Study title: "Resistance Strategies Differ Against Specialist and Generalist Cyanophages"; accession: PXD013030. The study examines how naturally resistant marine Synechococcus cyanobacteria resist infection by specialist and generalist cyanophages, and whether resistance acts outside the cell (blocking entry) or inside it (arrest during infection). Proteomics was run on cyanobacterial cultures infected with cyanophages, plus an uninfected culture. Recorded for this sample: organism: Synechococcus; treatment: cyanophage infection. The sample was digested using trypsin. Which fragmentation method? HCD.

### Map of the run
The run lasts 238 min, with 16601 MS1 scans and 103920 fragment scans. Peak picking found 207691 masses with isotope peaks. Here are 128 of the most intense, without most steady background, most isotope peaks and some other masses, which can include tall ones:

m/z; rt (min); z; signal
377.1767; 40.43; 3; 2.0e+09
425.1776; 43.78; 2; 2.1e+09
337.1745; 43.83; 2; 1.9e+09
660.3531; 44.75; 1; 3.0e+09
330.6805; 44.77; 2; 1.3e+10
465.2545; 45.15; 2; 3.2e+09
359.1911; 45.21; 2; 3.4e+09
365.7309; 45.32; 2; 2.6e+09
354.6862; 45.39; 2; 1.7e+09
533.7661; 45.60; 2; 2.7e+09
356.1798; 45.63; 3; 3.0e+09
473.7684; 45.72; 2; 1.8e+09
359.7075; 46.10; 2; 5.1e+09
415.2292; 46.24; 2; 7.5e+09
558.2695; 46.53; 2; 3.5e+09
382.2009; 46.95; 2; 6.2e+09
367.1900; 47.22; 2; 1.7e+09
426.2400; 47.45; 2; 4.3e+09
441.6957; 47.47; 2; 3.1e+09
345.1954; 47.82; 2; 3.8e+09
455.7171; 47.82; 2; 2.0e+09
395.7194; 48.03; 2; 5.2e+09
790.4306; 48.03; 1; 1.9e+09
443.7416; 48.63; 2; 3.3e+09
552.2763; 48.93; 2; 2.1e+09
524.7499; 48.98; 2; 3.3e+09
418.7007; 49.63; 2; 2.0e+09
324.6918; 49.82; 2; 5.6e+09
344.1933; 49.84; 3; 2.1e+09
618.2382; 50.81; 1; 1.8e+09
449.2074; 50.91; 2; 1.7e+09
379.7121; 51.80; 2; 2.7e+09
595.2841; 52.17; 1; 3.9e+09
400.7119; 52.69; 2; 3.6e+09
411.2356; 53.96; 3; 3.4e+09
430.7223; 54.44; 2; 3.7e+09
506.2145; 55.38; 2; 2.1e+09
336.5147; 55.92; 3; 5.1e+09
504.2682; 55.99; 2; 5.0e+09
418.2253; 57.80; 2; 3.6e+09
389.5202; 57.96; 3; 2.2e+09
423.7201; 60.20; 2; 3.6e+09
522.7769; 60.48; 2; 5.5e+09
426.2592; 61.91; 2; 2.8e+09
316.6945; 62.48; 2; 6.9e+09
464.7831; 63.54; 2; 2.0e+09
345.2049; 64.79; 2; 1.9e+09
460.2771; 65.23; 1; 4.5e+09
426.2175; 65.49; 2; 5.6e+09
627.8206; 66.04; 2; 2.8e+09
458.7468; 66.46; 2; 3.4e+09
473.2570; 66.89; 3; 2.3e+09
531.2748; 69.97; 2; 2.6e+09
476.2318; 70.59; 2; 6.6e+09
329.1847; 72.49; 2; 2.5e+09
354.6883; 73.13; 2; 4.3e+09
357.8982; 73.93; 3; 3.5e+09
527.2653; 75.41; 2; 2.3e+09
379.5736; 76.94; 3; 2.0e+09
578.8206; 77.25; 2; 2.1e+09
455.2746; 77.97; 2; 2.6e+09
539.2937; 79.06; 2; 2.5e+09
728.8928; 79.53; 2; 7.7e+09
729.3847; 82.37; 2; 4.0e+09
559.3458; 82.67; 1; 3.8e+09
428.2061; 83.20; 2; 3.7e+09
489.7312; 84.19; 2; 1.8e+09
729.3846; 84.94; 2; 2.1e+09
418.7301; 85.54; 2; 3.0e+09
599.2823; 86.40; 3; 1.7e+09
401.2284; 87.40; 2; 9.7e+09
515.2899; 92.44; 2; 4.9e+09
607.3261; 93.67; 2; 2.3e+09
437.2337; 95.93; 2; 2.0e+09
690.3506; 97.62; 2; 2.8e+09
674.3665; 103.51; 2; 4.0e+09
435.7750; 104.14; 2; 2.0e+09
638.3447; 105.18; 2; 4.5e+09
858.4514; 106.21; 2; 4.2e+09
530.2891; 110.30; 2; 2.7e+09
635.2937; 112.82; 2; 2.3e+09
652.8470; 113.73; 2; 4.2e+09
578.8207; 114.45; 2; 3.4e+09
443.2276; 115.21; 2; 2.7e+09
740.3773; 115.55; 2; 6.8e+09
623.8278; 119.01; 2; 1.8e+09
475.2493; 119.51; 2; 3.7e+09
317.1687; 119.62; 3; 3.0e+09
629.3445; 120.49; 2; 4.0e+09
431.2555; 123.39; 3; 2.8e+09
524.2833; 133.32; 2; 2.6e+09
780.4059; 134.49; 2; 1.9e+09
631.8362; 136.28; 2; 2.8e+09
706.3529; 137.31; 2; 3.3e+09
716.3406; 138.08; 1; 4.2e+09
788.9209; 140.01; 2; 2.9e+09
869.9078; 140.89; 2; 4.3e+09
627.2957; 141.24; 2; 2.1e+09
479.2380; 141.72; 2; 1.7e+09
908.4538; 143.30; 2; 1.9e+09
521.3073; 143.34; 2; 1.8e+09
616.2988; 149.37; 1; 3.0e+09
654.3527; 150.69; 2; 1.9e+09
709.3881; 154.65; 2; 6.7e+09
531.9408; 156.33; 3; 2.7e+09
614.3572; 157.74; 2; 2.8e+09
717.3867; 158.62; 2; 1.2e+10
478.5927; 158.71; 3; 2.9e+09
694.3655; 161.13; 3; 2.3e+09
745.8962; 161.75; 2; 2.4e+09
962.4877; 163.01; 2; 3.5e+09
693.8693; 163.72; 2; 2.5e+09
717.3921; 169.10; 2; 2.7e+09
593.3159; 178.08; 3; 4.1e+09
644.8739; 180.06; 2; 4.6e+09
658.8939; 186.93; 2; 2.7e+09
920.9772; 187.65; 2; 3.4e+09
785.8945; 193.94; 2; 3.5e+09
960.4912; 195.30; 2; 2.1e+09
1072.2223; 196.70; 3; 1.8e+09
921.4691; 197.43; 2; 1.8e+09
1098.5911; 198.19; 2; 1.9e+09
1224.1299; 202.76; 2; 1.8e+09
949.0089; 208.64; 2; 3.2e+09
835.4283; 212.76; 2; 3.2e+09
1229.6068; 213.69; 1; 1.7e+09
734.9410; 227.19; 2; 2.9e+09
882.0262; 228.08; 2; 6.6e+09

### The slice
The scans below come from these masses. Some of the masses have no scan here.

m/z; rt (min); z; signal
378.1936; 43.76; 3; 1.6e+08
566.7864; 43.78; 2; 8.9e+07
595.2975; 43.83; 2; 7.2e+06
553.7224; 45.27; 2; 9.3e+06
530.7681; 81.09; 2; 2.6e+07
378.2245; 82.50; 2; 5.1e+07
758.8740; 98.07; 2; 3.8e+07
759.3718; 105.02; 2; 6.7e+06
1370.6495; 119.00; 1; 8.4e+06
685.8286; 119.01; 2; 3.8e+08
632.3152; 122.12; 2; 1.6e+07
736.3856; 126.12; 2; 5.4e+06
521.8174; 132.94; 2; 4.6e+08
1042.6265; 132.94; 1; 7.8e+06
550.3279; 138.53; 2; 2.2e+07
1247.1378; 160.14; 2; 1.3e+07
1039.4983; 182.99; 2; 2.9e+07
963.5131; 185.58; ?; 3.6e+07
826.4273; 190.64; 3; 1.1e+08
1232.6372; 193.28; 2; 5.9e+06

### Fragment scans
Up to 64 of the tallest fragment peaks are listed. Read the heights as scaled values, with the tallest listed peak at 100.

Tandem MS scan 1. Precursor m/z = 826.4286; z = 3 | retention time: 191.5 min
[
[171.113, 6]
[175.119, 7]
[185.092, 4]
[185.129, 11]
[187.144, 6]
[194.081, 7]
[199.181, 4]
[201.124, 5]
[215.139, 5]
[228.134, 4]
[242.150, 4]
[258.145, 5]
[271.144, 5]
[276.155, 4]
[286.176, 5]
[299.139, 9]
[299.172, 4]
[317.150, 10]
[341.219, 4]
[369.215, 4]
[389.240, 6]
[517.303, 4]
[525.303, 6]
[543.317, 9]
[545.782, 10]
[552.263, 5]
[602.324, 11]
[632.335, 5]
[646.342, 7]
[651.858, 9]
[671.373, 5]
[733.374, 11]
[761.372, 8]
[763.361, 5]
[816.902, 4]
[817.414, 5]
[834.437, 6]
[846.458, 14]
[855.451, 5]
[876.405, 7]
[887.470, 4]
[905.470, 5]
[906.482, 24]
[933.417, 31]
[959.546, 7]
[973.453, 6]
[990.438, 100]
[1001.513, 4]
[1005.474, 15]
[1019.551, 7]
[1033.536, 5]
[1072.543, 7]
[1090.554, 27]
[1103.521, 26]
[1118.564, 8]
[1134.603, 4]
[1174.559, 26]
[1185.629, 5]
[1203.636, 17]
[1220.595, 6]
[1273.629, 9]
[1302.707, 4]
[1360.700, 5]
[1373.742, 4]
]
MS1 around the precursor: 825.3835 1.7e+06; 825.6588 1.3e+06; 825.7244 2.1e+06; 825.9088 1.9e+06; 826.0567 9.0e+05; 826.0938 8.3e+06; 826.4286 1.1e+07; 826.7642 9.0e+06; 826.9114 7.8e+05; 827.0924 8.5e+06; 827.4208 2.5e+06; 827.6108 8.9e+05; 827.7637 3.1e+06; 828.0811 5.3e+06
Fragment ions: int(GL) (171.113), b2 (185.129), int(LT-CO) (187.144), int(LT) (215.139), int(VQ) (228.134), int(QL) (242.150), y2-H2O (258.145), y2 (276.155), b3 (286.176), int(QGL) (299.172), int(GLVA) (341.219), b4-H2O (369.215), y3 (389.240), y4 (517.303), b6-H2O (525.303), b6 (543.317), y10++ (552.263), y5 (646.342), b7 (671.373), y6 (761.372), b8-NH3 (817.414), b8 (834.437), b9-H2O (887.470), b9 (905.470), y8 (933.417), y9 (990.438), b10 (1033.536), b11-H2O (1072.543), b11 (1090.554), y10 (1103.521), y11 (1174.559), b12-H2O (1185.629), b12 (1203.636), y12 (1273.629), b13 (1302.707), b14 (1373.742)
Proposed sequence: ALTTGVQYAQGLVALGGDDEQLEK isolated at M+1 (0.90)

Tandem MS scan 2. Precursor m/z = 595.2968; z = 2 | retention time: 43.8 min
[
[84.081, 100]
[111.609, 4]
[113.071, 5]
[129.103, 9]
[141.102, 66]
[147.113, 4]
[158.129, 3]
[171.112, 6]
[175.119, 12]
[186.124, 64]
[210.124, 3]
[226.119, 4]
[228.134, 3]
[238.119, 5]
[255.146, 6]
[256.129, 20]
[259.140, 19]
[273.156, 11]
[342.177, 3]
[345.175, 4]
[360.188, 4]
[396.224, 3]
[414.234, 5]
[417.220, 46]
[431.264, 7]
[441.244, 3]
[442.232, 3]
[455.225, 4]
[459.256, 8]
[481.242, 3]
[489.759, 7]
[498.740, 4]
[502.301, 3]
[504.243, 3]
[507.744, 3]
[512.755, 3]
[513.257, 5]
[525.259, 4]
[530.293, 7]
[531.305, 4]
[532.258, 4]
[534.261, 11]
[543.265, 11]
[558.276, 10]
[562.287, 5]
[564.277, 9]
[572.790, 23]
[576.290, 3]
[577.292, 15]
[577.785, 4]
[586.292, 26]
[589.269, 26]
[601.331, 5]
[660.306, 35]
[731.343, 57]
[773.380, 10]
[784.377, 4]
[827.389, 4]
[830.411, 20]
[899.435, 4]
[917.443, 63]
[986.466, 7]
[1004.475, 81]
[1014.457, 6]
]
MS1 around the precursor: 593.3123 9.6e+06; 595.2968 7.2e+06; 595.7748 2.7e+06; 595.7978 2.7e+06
Fragment ions: Imm-K-NH3 (84.081), a1 (158.129), int(VA) (171.112), y1 (175.119), b1 (186.124), b2-H2O (255.146), b2-NH3 (256.129), b2 (273.156), b3-H2O (342.177), int(SSVA) (345.175), b3 (360.188), y4 (417.220), a4 (431.264), b4-H2O (441.244), b4-NH3 (442.232), b4 (459.256), a5 (502.301), b5 (530.293), prec-H2O++ (586.292), y6 (589.269), b6 (601.331), y7 (660.306), y8 (731.343), b8 (773.380), y10-H2O (899.435), y10 (917.443), y11-H2O (986.466), y11 (1004.475)
Proposed sequence: [+57.0215]-KSSVAAGDGANR (0.50); alternatively K[+57.0215]SSVAAGDGANR (0.40)

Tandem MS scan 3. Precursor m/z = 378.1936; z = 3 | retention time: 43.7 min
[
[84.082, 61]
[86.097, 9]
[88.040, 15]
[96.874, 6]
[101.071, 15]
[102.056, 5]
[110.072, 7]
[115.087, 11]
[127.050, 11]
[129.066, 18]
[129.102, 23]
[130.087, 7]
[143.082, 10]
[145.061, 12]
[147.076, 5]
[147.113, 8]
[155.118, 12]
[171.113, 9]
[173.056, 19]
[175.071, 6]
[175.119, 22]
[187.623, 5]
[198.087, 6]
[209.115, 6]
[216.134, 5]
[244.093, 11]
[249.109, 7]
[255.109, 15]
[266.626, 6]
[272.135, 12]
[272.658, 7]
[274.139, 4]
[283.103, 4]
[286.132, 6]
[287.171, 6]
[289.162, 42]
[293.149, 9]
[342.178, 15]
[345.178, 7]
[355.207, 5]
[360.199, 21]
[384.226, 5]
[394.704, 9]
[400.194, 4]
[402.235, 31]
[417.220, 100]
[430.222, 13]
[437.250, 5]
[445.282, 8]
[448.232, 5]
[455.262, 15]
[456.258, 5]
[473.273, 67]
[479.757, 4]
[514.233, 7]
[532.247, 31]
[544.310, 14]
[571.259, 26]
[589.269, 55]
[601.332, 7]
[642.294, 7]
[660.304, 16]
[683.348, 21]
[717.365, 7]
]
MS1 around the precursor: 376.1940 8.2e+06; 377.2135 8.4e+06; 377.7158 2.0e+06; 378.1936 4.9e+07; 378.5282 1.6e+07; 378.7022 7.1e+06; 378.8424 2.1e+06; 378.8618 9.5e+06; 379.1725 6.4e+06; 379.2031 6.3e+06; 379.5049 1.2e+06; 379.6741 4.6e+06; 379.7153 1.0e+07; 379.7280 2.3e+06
Fragment ions: Imm-K-NH3 (84.082), Imm-D (88.040), int(AG-CO) (101.071), int(AG) (129.066), b3-H2O++ (143.082), int(GD-CO) (145.061), int(SS-CO) (147.076), int(VA) (171.113), int(GD) (173.056), int(SS) (175.071), y1 (175.119), y4++ (209.115), b2 (216.134), int(AGD) (244.093), y5++ (266.626), y2-NH3 (272.135), b6++ (272.658), int(SSV) (274.139), y6-H2O++ (286.132), y2 (289.162), int(SSVA) (345.178), y3 (360.199), b4-H2O (384.226), y4-NH3 (400.194), b4 (402.235), y4 (417.220), b5-H2O (455.262), b5 (473.273), y5-H2O (514.233), y5 (532.247), b6 (544.310), y6-H2O (571.259), y6 (589.269), b7 (601.332), y7-H2O (642.294), y7 (660.304)
Proposed sequence: KSSVAAGDGANR (0.90)

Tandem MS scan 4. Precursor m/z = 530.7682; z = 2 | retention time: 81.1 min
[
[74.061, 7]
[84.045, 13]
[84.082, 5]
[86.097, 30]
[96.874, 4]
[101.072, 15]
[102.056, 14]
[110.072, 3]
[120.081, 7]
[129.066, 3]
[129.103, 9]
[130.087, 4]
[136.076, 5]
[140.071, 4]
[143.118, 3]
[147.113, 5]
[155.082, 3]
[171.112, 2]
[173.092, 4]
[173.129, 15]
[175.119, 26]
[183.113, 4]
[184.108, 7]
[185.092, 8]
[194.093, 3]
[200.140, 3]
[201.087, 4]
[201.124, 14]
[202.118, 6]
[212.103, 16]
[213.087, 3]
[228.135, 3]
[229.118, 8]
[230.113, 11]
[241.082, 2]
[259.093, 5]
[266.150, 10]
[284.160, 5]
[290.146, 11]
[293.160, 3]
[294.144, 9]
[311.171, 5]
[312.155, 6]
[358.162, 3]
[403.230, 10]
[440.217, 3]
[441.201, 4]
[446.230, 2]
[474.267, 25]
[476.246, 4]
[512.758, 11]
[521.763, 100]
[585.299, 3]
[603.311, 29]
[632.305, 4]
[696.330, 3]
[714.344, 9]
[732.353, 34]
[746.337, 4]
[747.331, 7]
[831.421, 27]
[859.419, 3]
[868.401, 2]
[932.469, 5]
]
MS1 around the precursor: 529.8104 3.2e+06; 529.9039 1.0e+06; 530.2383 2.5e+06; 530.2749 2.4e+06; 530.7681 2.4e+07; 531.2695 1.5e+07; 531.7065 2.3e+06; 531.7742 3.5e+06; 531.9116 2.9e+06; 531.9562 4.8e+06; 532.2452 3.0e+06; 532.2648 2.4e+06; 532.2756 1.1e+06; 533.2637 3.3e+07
Fragment ions: Imm-T (74.061), Imm-E-H2O (84.045), Imm-L/I (86.097), a1 (101.072), Imm-E (102.056), int(EA-CO) (173.092), int(TV-CO) (173.129), y1 (175.119), int(TV-H2O) (183.113), int(EA) (201.087), int(TV) (201.124), a2 (202.118), b2-H2O (212.103), b2-NH3 (213.087), int(VE) (229.118), b2 (230.113), int(EE-H2O) (241.082), int(EE) (259.093), y2 (290.146), b3-H2O (311.171), b3-NH3 (312.155), y6-NH3++ (358.162), y3 (403.230), b4-H2O (440.217), b4-NH3 (441.201), y4 (474.267), prec-H2O++ (521.763), y5-H2O (585.299), y5 (603.311), y6-H2O (714.344), y6 (732.353), y7 (831.421), b8-H2O (868.401), y8 (932.469)
Proposed sequence: QTVEEAIDR (0.99)

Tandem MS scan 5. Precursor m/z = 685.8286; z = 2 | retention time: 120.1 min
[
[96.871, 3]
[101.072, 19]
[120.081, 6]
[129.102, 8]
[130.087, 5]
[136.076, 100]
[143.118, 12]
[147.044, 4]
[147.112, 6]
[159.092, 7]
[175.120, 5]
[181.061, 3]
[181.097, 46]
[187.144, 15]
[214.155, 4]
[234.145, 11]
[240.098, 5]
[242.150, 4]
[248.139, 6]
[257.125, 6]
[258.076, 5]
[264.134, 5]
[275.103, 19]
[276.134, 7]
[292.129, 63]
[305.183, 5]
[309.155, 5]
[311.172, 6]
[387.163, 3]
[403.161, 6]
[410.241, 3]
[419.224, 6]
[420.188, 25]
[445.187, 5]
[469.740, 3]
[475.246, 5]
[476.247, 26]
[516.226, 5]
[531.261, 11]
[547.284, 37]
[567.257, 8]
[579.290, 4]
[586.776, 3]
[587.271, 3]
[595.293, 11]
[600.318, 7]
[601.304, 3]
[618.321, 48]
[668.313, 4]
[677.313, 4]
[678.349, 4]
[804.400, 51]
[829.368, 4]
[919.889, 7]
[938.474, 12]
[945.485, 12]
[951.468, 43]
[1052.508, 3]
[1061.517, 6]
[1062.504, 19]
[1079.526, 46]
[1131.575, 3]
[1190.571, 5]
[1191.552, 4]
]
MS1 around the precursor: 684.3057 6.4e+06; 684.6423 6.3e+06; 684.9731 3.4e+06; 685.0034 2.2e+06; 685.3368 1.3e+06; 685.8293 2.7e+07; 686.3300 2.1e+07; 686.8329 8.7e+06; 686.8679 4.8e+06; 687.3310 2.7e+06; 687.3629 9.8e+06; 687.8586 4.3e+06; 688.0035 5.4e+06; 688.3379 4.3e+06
Fragment ions: Imm-Q (101.072), Imm-F (120.081), y1-H2O (129.102), y1-NH3 (130.087), Imm-Y (136.076), y1 (147.112), Imm-W (159.092), y2 (234.145), int(QF-CO) (248.139), int(QQ) (257.125), a2 (264.134), b2-NH3 (275.103), int(QF) (276.134), b2 (292.129), y3 (305.183), b3-NH3 (403.161), y4 (419.224), b3 (420.188), y5 (476.247), y10-H2O++ (531.261), y6 (547.284), b4 (567.257), y11-H2O++ (595.293), y7 (618.321), prec-NH3++ (677.313), y8 (804.400), y9 (951.468), y10-H2O (1061.517), y10-NH3 (1062.504), y10 (1079.526)
Proposed sequence: YQQFWAAGNASK (0.99)

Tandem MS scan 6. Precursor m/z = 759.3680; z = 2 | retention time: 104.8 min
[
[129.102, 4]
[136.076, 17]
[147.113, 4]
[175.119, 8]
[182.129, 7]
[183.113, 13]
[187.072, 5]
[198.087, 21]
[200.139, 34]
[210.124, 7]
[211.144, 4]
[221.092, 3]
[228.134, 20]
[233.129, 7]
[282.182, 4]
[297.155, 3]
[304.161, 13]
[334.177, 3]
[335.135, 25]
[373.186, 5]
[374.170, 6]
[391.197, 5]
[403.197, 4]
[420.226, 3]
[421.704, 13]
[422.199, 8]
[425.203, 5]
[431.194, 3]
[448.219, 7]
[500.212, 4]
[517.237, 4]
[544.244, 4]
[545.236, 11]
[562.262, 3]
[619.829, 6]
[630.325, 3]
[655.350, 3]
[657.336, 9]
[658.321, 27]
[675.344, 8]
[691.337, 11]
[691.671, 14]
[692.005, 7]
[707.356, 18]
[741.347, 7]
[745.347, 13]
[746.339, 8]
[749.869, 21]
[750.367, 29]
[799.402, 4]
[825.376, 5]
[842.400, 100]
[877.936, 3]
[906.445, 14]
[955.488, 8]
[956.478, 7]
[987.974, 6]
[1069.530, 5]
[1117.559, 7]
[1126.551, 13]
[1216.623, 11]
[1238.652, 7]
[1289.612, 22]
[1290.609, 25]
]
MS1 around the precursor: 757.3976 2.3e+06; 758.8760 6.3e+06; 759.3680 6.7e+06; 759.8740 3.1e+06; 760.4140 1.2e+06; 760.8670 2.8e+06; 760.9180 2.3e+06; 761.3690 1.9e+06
Fragment ions: Imm-Y (136.076), y1 (175.119), a2 (200.139), b2-H2O (210.124), int(LP) (211.144), int(YG) (221.092), b2 (228.134), y2 (304.161), int(YGN) (335.135), b3-H2O (373.186), b3-NH3 (374.170), b3 (391.197), a4 (420.226), y7++ (421.704), int(PPTE) (425.203), b4-NH3 (431.194), b4 (448.219), b5-NH3 (545.236), b5 (562.262), b6-H2O (657.336), b6-NH3 (658.321), b6 (675.344), y6 (745.347), prec-H2O++ (749.869), prec-NH3++ (750.367), y7-NH3 (825.376), y7 (842.400), y8 (955.488), y9 (1069.530), y10 (1126.551), y11 (1289.612), y11 13C (1290.609)
Proposed sequence: QVYGNLPPTENER isolated at M+1 (0.90)

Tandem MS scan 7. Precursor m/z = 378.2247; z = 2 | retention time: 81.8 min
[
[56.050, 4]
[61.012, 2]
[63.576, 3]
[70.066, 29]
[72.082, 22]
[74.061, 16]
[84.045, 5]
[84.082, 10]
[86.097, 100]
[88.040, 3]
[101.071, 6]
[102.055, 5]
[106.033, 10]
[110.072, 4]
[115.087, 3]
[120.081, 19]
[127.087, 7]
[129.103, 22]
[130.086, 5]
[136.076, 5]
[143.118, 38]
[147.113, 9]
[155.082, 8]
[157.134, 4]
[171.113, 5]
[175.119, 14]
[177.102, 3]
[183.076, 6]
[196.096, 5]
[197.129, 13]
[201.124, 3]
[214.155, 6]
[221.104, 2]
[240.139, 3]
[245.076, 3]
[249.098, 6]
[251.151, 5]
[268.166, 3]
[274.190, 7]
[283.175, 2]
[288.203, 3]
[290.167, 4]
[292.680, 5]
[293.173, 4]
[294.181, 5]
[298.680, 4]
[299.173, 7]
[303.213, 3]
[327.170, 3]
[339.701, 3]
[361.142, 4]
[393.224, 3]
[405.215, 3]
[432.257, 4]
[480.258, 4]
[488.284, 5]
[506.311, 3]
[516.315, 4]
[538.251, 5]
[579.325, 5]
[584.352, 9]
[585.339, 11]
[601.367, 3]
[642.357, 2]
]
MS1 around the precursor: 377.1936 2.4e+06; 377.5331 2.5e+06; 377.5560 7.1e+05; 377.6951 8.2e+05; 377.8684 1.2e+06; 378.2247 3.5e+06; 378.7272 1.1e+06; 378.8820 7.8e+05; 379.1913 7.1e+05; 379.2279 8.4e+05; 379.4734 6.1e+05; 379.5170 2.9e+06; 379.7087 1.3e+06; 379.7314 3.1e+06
Fragment ions: Imm-P (70.066), Imm-V (72.082), Imm-L/I (86.097), Imm-D (88.040), a2 (127.087), b2 (155.082), y1 (175.119), b3 (268.166), y2 (274.190), y4 (488.284), y5 (601.367)
Proposed sequence: GPLVDVR (0.75)

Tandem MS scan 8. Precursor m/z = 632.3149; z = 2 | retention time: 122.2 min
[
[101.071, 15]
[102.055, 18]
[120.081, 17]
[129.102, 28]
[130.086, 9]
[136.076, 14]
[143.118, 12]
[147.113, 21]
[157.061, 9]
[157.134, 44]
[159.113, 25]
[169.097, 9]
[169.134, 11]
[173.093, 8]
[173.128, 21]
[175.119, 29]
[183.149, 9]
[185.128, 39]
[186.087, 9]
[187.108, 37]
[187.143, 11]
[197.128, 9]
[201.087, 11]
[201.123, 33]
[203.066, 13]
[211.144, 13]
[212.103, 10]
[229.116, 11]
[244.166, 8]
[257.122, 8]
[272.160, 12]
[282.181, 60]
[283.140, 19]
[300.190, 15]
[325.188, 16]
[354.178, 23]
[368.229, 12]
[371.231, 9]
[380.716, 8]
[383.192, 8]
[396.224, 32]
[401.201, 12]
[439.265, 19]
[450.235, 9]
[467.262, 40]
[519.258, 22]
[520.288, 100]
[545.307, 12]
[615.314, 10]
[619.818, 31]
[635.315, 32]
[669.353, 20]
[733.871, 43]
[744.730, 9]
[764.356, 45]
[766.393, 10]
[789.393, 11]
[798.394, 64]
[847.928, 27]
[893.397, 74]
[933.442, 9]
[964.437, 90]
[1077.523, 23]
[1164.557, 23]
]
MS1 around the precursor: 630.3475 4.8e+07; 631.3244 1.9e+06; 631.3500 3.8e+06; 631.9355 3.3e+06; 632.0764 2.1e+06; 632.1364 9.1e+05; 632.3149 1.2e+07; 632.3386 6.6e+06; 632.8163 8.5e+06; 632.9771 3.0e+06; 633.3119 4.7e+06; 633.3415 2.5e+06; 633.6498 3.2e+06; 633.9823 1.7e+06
Fragment ions: Imm-E (102.055), Imm-F (120.081), int(LA-CO) (157.134), a2 (159.113), b2-H2O (169.097), int(AE-CO) (173.093), int(SL-CO) (173.128), y1 (175.119), int(LA) (185.128), b2 (187.108), int(AE) (201.087), int(SL) (201.123), int(SLA) (272.160), b3-H2O (282.181), b3 (300.190), b4 (371.231), int(SLAE) (401.201), y4 (520.288), y5 (635.315), y6 (764.356), y7 (893.397), y8 (964.437), y9 (1077.523), y10 (1164.557)
Proposed sequence: VSLAEEDPTFR (0.99)

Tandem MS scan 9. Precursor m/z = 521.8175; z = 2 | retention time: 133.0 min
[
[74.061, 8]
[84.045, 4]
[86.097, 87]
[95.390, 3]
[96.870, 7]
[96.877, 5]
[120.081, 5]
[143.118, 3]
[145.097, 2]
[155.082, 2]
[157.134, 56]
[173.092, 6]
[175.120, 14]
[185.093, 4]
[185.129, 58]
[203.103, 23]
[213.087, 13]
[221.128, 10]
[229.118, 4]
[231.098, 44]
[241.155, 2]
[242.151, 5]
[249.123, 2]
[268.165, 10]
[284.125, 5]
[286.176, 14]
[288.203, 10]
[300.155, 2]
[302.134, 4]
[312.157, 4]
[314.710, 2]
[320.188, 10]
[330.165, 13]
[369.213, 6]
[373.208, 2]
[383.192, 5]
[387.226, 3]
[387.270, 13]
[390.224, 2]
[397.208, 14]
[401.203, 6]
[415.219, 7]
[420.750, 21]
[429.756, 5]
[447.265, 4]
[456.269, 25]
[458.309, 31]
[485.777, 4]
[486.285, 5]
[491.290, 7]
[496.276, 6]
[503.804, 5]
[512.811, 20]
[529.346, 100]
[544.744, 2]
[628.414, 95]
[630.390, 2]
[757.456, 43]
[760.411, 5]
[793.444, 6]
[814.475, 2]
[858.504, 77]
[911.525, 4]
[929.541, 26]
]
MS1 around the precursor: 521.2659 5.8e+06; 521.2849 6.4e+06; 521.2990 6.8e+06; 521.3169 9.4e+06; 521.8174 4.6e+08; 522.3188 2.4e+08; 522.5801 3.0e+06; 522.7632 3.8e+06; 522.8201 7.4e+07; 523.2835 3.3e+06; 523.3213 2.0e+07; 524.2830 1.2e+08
Fragment ions: Imm-T (74.061), Imm-E-H2O (84.045), Imm-L/I (86.097), int(AT-CO) (145.097), int(AT-H2O) (155.082), a2 (157.134), int(AT) (173.092), y1 (175.120), b2 (185.129), int(TE-CO) (203.103), int(TE-H2O) (213.087), int(EV) (229.118), int(TE) (231.098), int(VAA) (242.151), b3-H2O (268.165), int(ATE-H2O) (284.125), b3 (286.176), y2 (288.203), int(EVA) (300.155), int(ATE) (302.134), int(TEV-H2O) (312.157), y6++ (314.710), int(TEV) (330.165), a4 (387.226), y3 (387.270), b4-H2O (397.208), int(ATEV) (401.203), b4 (415.219), y8-H2O++ (420.750), y8++ (429.756), y9-H2O++ (456.269), y4 (458.309), b5-H2O (496.276), prec-H2O++ (512.811), y5 (529.346), y6 (628.414), y7 (757.456), y8 (858.504), y9-H2O (911.525), y9 (929.541)
Proposed sequence: LATEVAAVLR (0.99)

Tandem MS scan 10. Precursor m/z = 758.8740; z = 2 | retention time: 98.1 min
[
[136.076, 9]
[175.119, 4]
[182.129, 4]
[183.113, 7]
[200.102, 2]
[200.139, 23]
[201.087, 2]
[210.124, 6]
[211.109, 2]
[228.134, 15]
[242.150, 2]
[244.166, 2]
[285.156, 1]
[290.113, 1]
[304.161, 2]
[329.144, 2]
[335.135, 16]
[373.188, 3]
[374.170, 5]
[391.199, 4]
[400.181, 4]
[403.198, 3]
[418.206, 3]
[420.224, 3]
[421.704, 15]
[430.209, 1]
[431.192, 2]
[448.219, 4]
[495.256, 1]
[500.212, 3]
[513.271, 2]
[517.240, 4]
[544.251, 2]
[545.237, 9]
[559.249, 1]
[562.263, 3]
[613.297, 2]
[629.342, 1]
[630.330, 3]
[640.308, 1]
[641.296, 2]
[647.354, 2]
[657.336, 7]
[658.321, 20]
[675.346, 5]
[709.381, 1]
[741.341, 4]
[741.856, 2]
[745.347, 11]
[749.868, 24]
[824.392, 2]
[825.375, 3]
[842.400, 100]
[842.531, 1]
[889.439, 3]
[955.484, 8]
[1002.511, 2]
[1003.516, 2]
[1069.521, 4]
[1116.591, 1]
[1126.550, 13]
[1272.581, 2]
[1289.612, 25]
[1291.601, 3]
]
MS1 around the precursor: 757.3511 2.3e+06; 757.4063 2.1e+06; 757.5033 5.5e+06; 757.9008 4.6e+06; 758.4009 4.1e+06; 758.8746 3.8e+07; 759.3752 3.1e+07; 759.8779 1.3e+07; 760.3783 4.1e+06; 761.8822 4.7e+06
Fragment ions: Imm-Y (136.076), y1 (175.119), a2 (200.139), b2-H2O (210.124), b2-NH3 (211.109), b2 (228.134), int(GNL) (285.156), y2 (304.161), int(YGN) (335.135), b3-H2O (373.188), b3-NH3 (374.170), b3 (391.199), y3 (418.206), a4 (420.224), y7++ (421.704), b4-H2O (430.209), b4-NH3 (431.192), b4 (448.219), b5-H2O (544.251), b5-NH3 (545.237), b5 (562.263), a6 (647.354), b6-H2O (657.336), b6-NH3 (658.321), b6 (675.346), y6 (745.347), prec-H2O++ (749.868), y7-H2O (824.392), y7-NH3 (825.375), y7 (842.400), y8 (955.484), y9 (1069.521), y10 (1126.550), y11-NH3 (1272.581), y11 (1289.612)
Proposed sequence: QVYGNLPPTENER (0.99)

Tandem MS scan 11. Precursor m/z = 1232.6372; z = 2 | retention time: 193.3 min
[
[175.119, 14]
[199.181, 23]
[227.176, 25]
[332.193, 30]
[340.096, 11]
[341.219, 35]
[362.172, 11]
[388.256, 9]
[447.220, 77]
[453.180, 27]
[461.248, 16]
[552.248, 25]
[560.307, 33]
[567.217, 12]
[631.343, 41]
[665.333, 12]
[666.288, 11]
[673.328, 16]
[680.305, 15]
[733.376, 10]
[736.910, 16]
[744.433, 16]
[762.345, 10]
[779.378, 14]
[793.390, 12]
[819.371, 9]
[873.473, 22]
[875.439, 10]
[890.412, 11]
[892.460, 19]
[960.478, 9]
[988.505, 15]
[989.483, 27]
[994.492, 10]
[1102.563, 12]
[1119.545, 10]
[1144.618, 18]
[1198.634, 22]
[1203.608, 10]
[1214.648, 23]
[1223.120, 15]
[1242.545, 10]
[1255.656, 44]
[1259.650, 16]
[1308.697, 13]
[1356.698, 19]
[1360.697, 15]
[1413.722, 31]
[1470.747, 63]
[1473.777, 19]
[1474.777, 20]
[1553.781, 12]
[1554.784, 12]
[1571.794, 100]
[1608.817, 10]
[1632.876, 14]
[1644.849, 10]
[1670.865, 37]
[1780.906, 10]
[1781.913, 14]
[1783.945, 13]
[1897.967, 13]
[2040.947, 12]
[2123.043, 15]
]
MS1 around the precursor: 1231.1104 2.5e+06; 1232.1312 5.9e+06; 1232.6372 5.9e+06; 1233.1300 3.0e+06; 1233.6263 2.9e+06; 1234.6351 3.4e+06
Fragment ions: y4 (388.256), y7 (733.376), b7 (819.371), b8 (890.412), b9 (989.483), b10 (1102.563), y11 (1144.618), b11 (1203.608), prec-NH3++ (1223.120), y12 (1259.650), y13 (1360.697), y14 (1473.777), y14 13C (1474.777)
Proposed sequence: KAMLEDMAVLTN[+0.9840]GQLITEDAGLK isolated at M+2 (0.75)

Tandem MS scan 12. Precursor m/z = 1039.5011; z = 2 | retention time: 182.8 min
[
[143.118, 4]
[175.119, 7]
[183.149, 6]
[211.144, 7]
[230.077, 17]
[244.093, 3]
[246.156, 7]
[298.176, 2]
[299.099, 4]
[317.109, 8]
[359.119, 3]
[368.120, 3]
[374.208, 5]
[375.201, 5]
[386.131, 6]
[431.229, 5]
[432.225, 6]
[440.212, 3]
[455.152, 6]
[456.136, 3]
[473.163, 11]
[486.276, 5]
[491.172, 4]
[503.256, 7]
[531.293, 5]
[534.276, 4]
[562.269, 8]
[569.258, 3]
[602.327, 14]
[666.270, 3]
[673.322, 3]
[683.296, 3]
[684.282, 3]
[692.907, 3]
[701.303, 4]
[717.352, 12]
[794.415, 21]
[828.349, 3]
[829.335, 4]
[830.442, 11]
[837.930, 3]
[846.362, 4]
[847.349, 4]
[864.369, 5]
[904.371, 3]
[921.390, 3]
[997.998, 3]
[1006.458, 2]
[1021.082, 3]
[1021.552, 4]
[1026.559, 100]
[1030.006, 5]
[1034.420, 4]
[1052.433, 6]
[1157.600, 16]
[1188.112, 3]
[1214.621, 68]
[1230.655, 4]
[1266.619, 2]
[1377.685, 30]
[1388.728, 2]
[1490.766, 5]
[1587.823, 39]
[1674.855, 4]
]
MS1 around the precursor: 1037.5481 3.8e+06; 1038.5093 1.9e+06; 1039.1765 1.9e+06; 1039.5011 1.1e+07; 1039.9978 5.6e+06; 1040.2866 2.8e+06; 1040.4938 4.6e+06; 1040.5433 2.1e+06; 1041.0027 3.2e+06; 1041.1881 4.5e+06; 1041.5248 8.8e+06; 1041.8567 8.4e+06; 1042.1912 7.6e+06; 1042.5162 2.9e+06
Fragment ions: y1 (175.119), int(PL-CO) (183.149), int(PL) (211.144), b2 (230.077), y2 (246.156), int(SPL) (298.176), b3-H2O (299.099), b3 (317.109), int(PLY) (374.208), y3 (375.201), b4-H2O (386.131), int(PLYG) (431.229), b5-H2O (473.163), b5 (491.172), y4 (503.256), int(PLYGM) (562.269), y5 (602.327), b7-H2O (683.296), b7-NH3 (684.282), y6 (717.352), y14++ (794.415), y7 (830.442), y15++ (837.930), b8-H2O (846.362), b8-NH3 (847.349), b8 (864.369), b9-NH3 (904.371), b9 (921.390), y9 (1026.559), b10-H2O (1034.420), b10 (1052.433), y10 (1157.600), y11 (1214.621), y12 (1377.685), y13 (1490.766), y14 (1587.823), y15 (1674.855)
Proposed sequence: NDSSSPLYGMPVLDVQEAR (0.99)

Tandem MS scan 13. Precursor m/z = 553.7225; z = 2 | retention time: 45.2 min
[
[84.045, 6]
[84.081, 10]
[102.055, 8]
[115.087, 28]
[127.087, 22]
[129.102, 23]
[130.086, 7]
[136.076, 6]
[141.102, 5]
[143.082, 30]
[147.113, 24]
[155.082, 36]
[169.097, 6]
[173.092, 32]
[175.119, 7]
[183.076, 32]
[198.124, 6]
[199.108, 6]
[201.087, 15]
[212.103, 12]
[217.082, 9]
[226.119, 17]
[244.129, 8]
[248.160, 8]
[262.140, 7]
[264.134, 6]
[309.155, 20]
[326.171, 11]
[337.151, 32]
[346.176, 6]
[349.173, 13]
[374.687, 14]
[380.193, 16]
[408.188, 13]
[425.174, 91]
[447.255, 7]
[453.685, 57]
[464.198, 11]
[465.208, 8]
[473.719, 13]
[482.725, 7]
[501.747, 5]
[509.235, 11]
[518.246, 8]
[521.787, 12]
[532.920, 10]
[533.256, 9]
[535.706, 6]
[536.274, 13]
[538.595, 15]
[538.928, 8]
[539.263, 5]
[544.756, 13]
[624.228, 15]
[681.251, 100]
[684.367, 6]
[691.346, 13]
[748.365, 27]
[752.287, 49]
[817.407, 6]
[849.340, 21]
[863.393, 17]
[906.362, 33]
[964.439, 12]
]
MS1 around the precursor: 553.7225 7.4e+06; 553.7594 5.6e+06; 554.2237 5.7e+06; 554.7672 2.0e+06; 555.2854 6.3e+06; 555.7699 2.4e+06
Fragment ions: Imm-E-H2O (84.045), Imm-K-NH3 (84.081), a1 (102.055), int(GP-CO) (127.087), y1-H2O (129.102), y1-NH3 (130.086), int(PA-CO) (141.102), y1 (147.113), int(GP) (155.082), int(PA) (169.097), a2 (173.092), b2-H2O (183.076), b2 (201.087), int(AGP) (226.119), y2-H2O (244.129), y2 (262.140), b4-H2O (337.151), y3 (349.173), b5-H2O (408.188), y8++ (425.174), y9++ (453.685), y4 (464.198), b6-H2O (465.208), y5 (624.228), y6 (681.251), y7 (752.287), y8 (849.340), y9 (906.362)
Proposed sequence: EAGPAGC[+57.0215]DSDK (0.90)

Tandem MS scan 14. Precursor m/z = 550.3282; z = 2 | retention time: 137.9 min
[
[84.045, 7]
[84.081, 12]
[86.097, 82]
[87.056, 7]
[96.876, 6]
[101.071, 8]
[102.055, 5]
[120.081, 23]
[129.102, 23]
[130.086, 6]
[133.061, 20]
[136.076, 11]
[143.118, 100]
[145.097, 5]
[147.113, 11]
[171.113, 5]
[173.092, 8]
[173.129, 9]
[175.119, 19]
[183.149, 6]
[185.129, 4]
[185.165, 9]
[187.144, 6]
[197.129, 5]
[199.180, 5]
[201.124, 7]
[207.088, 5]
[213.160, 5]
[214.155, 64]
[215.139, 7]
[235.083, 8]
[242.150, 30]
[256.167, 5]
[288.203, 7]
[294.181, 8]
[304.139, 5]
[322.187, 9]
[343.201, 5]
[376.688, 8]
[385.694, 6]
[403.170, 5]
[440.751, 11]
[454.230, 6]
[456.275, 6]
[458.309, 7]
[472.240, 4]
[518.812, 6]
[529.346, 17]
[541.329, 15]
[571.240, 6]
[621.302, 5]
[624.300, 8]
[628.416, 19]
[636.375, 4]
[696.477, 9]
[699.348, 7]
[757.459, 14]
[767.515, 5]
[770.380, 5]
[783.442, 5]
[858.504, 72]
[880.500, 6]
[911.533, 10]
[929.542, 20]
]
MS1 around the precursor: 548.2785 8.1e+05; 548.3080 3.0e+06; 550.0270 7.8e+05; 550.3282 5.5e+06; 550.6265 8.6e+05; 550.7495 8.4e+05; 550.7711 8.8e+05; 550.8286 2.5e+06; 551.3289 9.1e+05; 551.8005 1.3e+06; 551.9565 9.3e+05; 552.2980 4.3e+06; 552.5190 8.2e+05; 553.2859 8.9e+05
Compared with scan 9, the neutral mass is about 57.02 Da heavier. The peaks in common include that scan's y1, y2, y4, y5, y6, y7, y8 and y9. Moved by the same mass: scan 9's b2 to 242.150, b3 to 343.201, b4 to 472.240.
Fragment ions: Imm-E-H2O (84.045), Imm-L/I (86.097), Imm-E (102.055), a1 (143.118), int(AT-CO) (145.097), b1 (171.113), int(AT) (173.092), y1 (175.119), int(VL-CO) (185.165), int(VL) (213.160), a2 (214.155), b2 (242.150), y2 (288.203), b3 (343.201), b4-H2O (454.230), y4 (458.309), b4 (472.240), y5 (529.346), y6 (628.416), y7 (757.459), y8 (858.504), y9-H2O (911.533), y9 (929.542)
Proposed sequence: [+57.0215]-LATEVAAVLR (0.85)

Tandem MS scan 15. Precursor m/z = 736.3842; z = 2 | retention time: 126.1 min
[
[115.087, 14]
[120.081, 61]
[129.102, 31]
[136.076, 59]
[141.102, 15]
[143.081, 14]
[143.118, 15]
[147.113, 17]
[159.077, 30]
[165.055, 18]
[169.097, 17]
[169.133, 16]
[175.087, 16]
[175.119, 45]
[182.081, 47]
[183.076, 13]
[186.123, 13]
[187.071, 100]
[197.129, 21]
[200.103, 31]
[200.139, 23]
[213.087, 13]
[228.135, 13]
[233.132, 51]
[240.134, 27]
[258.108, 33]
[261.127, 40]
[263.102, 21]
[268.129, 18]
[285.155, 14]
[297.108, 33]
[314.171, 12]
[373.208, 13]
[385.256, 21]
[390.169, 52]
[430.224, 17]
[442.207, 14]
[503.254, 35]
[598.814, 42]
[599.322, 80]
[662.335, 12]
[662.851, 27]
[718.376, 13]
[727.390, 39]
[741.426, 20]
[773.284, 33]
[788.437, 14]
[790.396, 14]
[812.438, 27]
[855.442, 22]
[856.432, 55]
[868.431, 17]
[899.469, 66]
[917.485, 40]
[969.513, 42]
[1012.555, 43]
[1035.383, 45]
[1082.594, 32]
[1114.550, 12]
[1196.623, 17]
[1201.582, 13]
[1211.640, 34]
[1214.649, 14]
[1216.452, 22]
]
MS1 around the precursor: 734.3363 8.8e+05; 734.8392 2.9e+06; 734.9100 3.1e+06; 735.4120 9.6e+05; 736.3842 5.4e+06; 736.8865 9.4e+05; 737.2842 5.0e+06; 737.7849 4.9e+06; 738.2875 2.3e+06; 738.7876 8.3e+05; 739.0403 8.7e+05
Fragment ions: y1 (175.119), b2-CH4SO (197.129), a2 (233.132), b2 (261.127), b3 (390.169), b4 (503.254), y5 (599.322), y6 (727.390), y7 (856.432), y8 (969.513), y9 (1082.594), y10 (1211.640)
Proposed sequence: M[+15.9949]IELLEQPQQAR (0.99)

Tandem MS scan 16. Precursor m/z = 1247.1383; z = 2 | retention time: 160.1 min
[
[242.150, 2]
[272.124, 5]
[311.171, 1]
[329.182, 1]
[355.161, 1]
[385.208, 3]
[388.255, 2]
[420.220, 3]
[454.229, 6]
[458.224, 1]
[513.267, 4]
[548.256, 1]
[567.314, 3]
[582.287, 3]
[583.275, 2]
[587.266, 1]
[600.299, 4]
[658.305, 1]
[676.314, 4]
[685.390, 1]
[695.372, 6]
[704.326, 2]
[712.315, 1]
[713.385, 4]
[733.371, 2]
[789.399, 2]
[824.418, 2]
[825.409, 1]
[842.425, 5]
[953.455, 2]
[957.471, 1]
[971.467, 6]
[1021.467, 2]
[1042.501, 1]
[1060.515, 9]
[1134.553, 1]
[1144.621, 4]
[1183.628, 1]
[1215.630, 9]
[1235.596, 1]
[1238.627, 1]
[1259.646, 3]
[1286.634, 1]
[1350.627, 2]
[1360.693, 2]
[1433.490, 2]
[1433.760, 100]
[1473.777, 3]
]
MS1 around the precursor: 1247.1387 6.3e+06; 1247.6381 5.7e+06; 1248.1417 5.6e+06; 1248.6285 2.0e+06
Fragment ions: y4 (388.255), b6 (704.326), y7 (733.371), b9-CH4SO (957.471), b9 (1021.467), b10 (1134.553), y11 (1144.621), b11 (1235.596), prec-NH3++ (1238.627)
Proposed sequence: KAM[+15.9949]LEDM[+15.9949]AVLTNGQLITEDAGLK (0.90)

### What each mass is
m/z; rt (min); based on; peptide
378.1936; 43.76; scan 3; KSSVAAGDGANR
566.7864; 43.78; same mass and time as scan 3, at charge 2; KSSVAAGDGANR
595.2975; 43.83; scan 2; [+57.0215]-KSSVAAGDGANR (site uncertain)
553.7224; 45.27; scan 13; EAGPAGC[+57.0215]DSDK
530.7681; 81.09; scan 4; QTVEEAIDR
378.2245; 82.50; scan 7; GPLVDVR (uncertain)
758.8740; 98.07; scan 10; QVYGNLPPTENER
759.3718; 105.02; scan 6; QVYGNLPPTENER isolated at M+1
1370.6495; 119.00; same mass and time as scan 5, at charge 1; YQQFWAAGNASK
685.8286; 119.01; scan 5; YQQFWAAGNASK
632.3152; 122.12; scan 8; VSLAEEDPTFR
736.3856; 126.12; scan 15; M[+15.9949]IELLEQPQQAR
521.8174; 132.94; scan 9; LATEVAAVLR
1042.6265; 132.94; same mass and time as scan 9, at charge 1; LATEVAAVLR
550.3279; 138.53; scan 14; [+57.0215]-LATEVAAVLR
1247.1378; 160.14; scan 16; KAM[+15.9949]LEDM[+15.9949]AVLTNGQLITEDAGLK
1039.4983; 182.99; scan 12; NDSSSPLYGMPVLDVQEAR
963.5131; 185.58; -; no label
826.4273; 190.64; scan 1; ALTTGVQYAQGLVALGGDDEQLEK isolated at M+1
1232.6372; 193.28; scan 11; KAMLEDMAVLTN[+0.9840]GQLITEDAGLK isolated at M+2 (uncertain)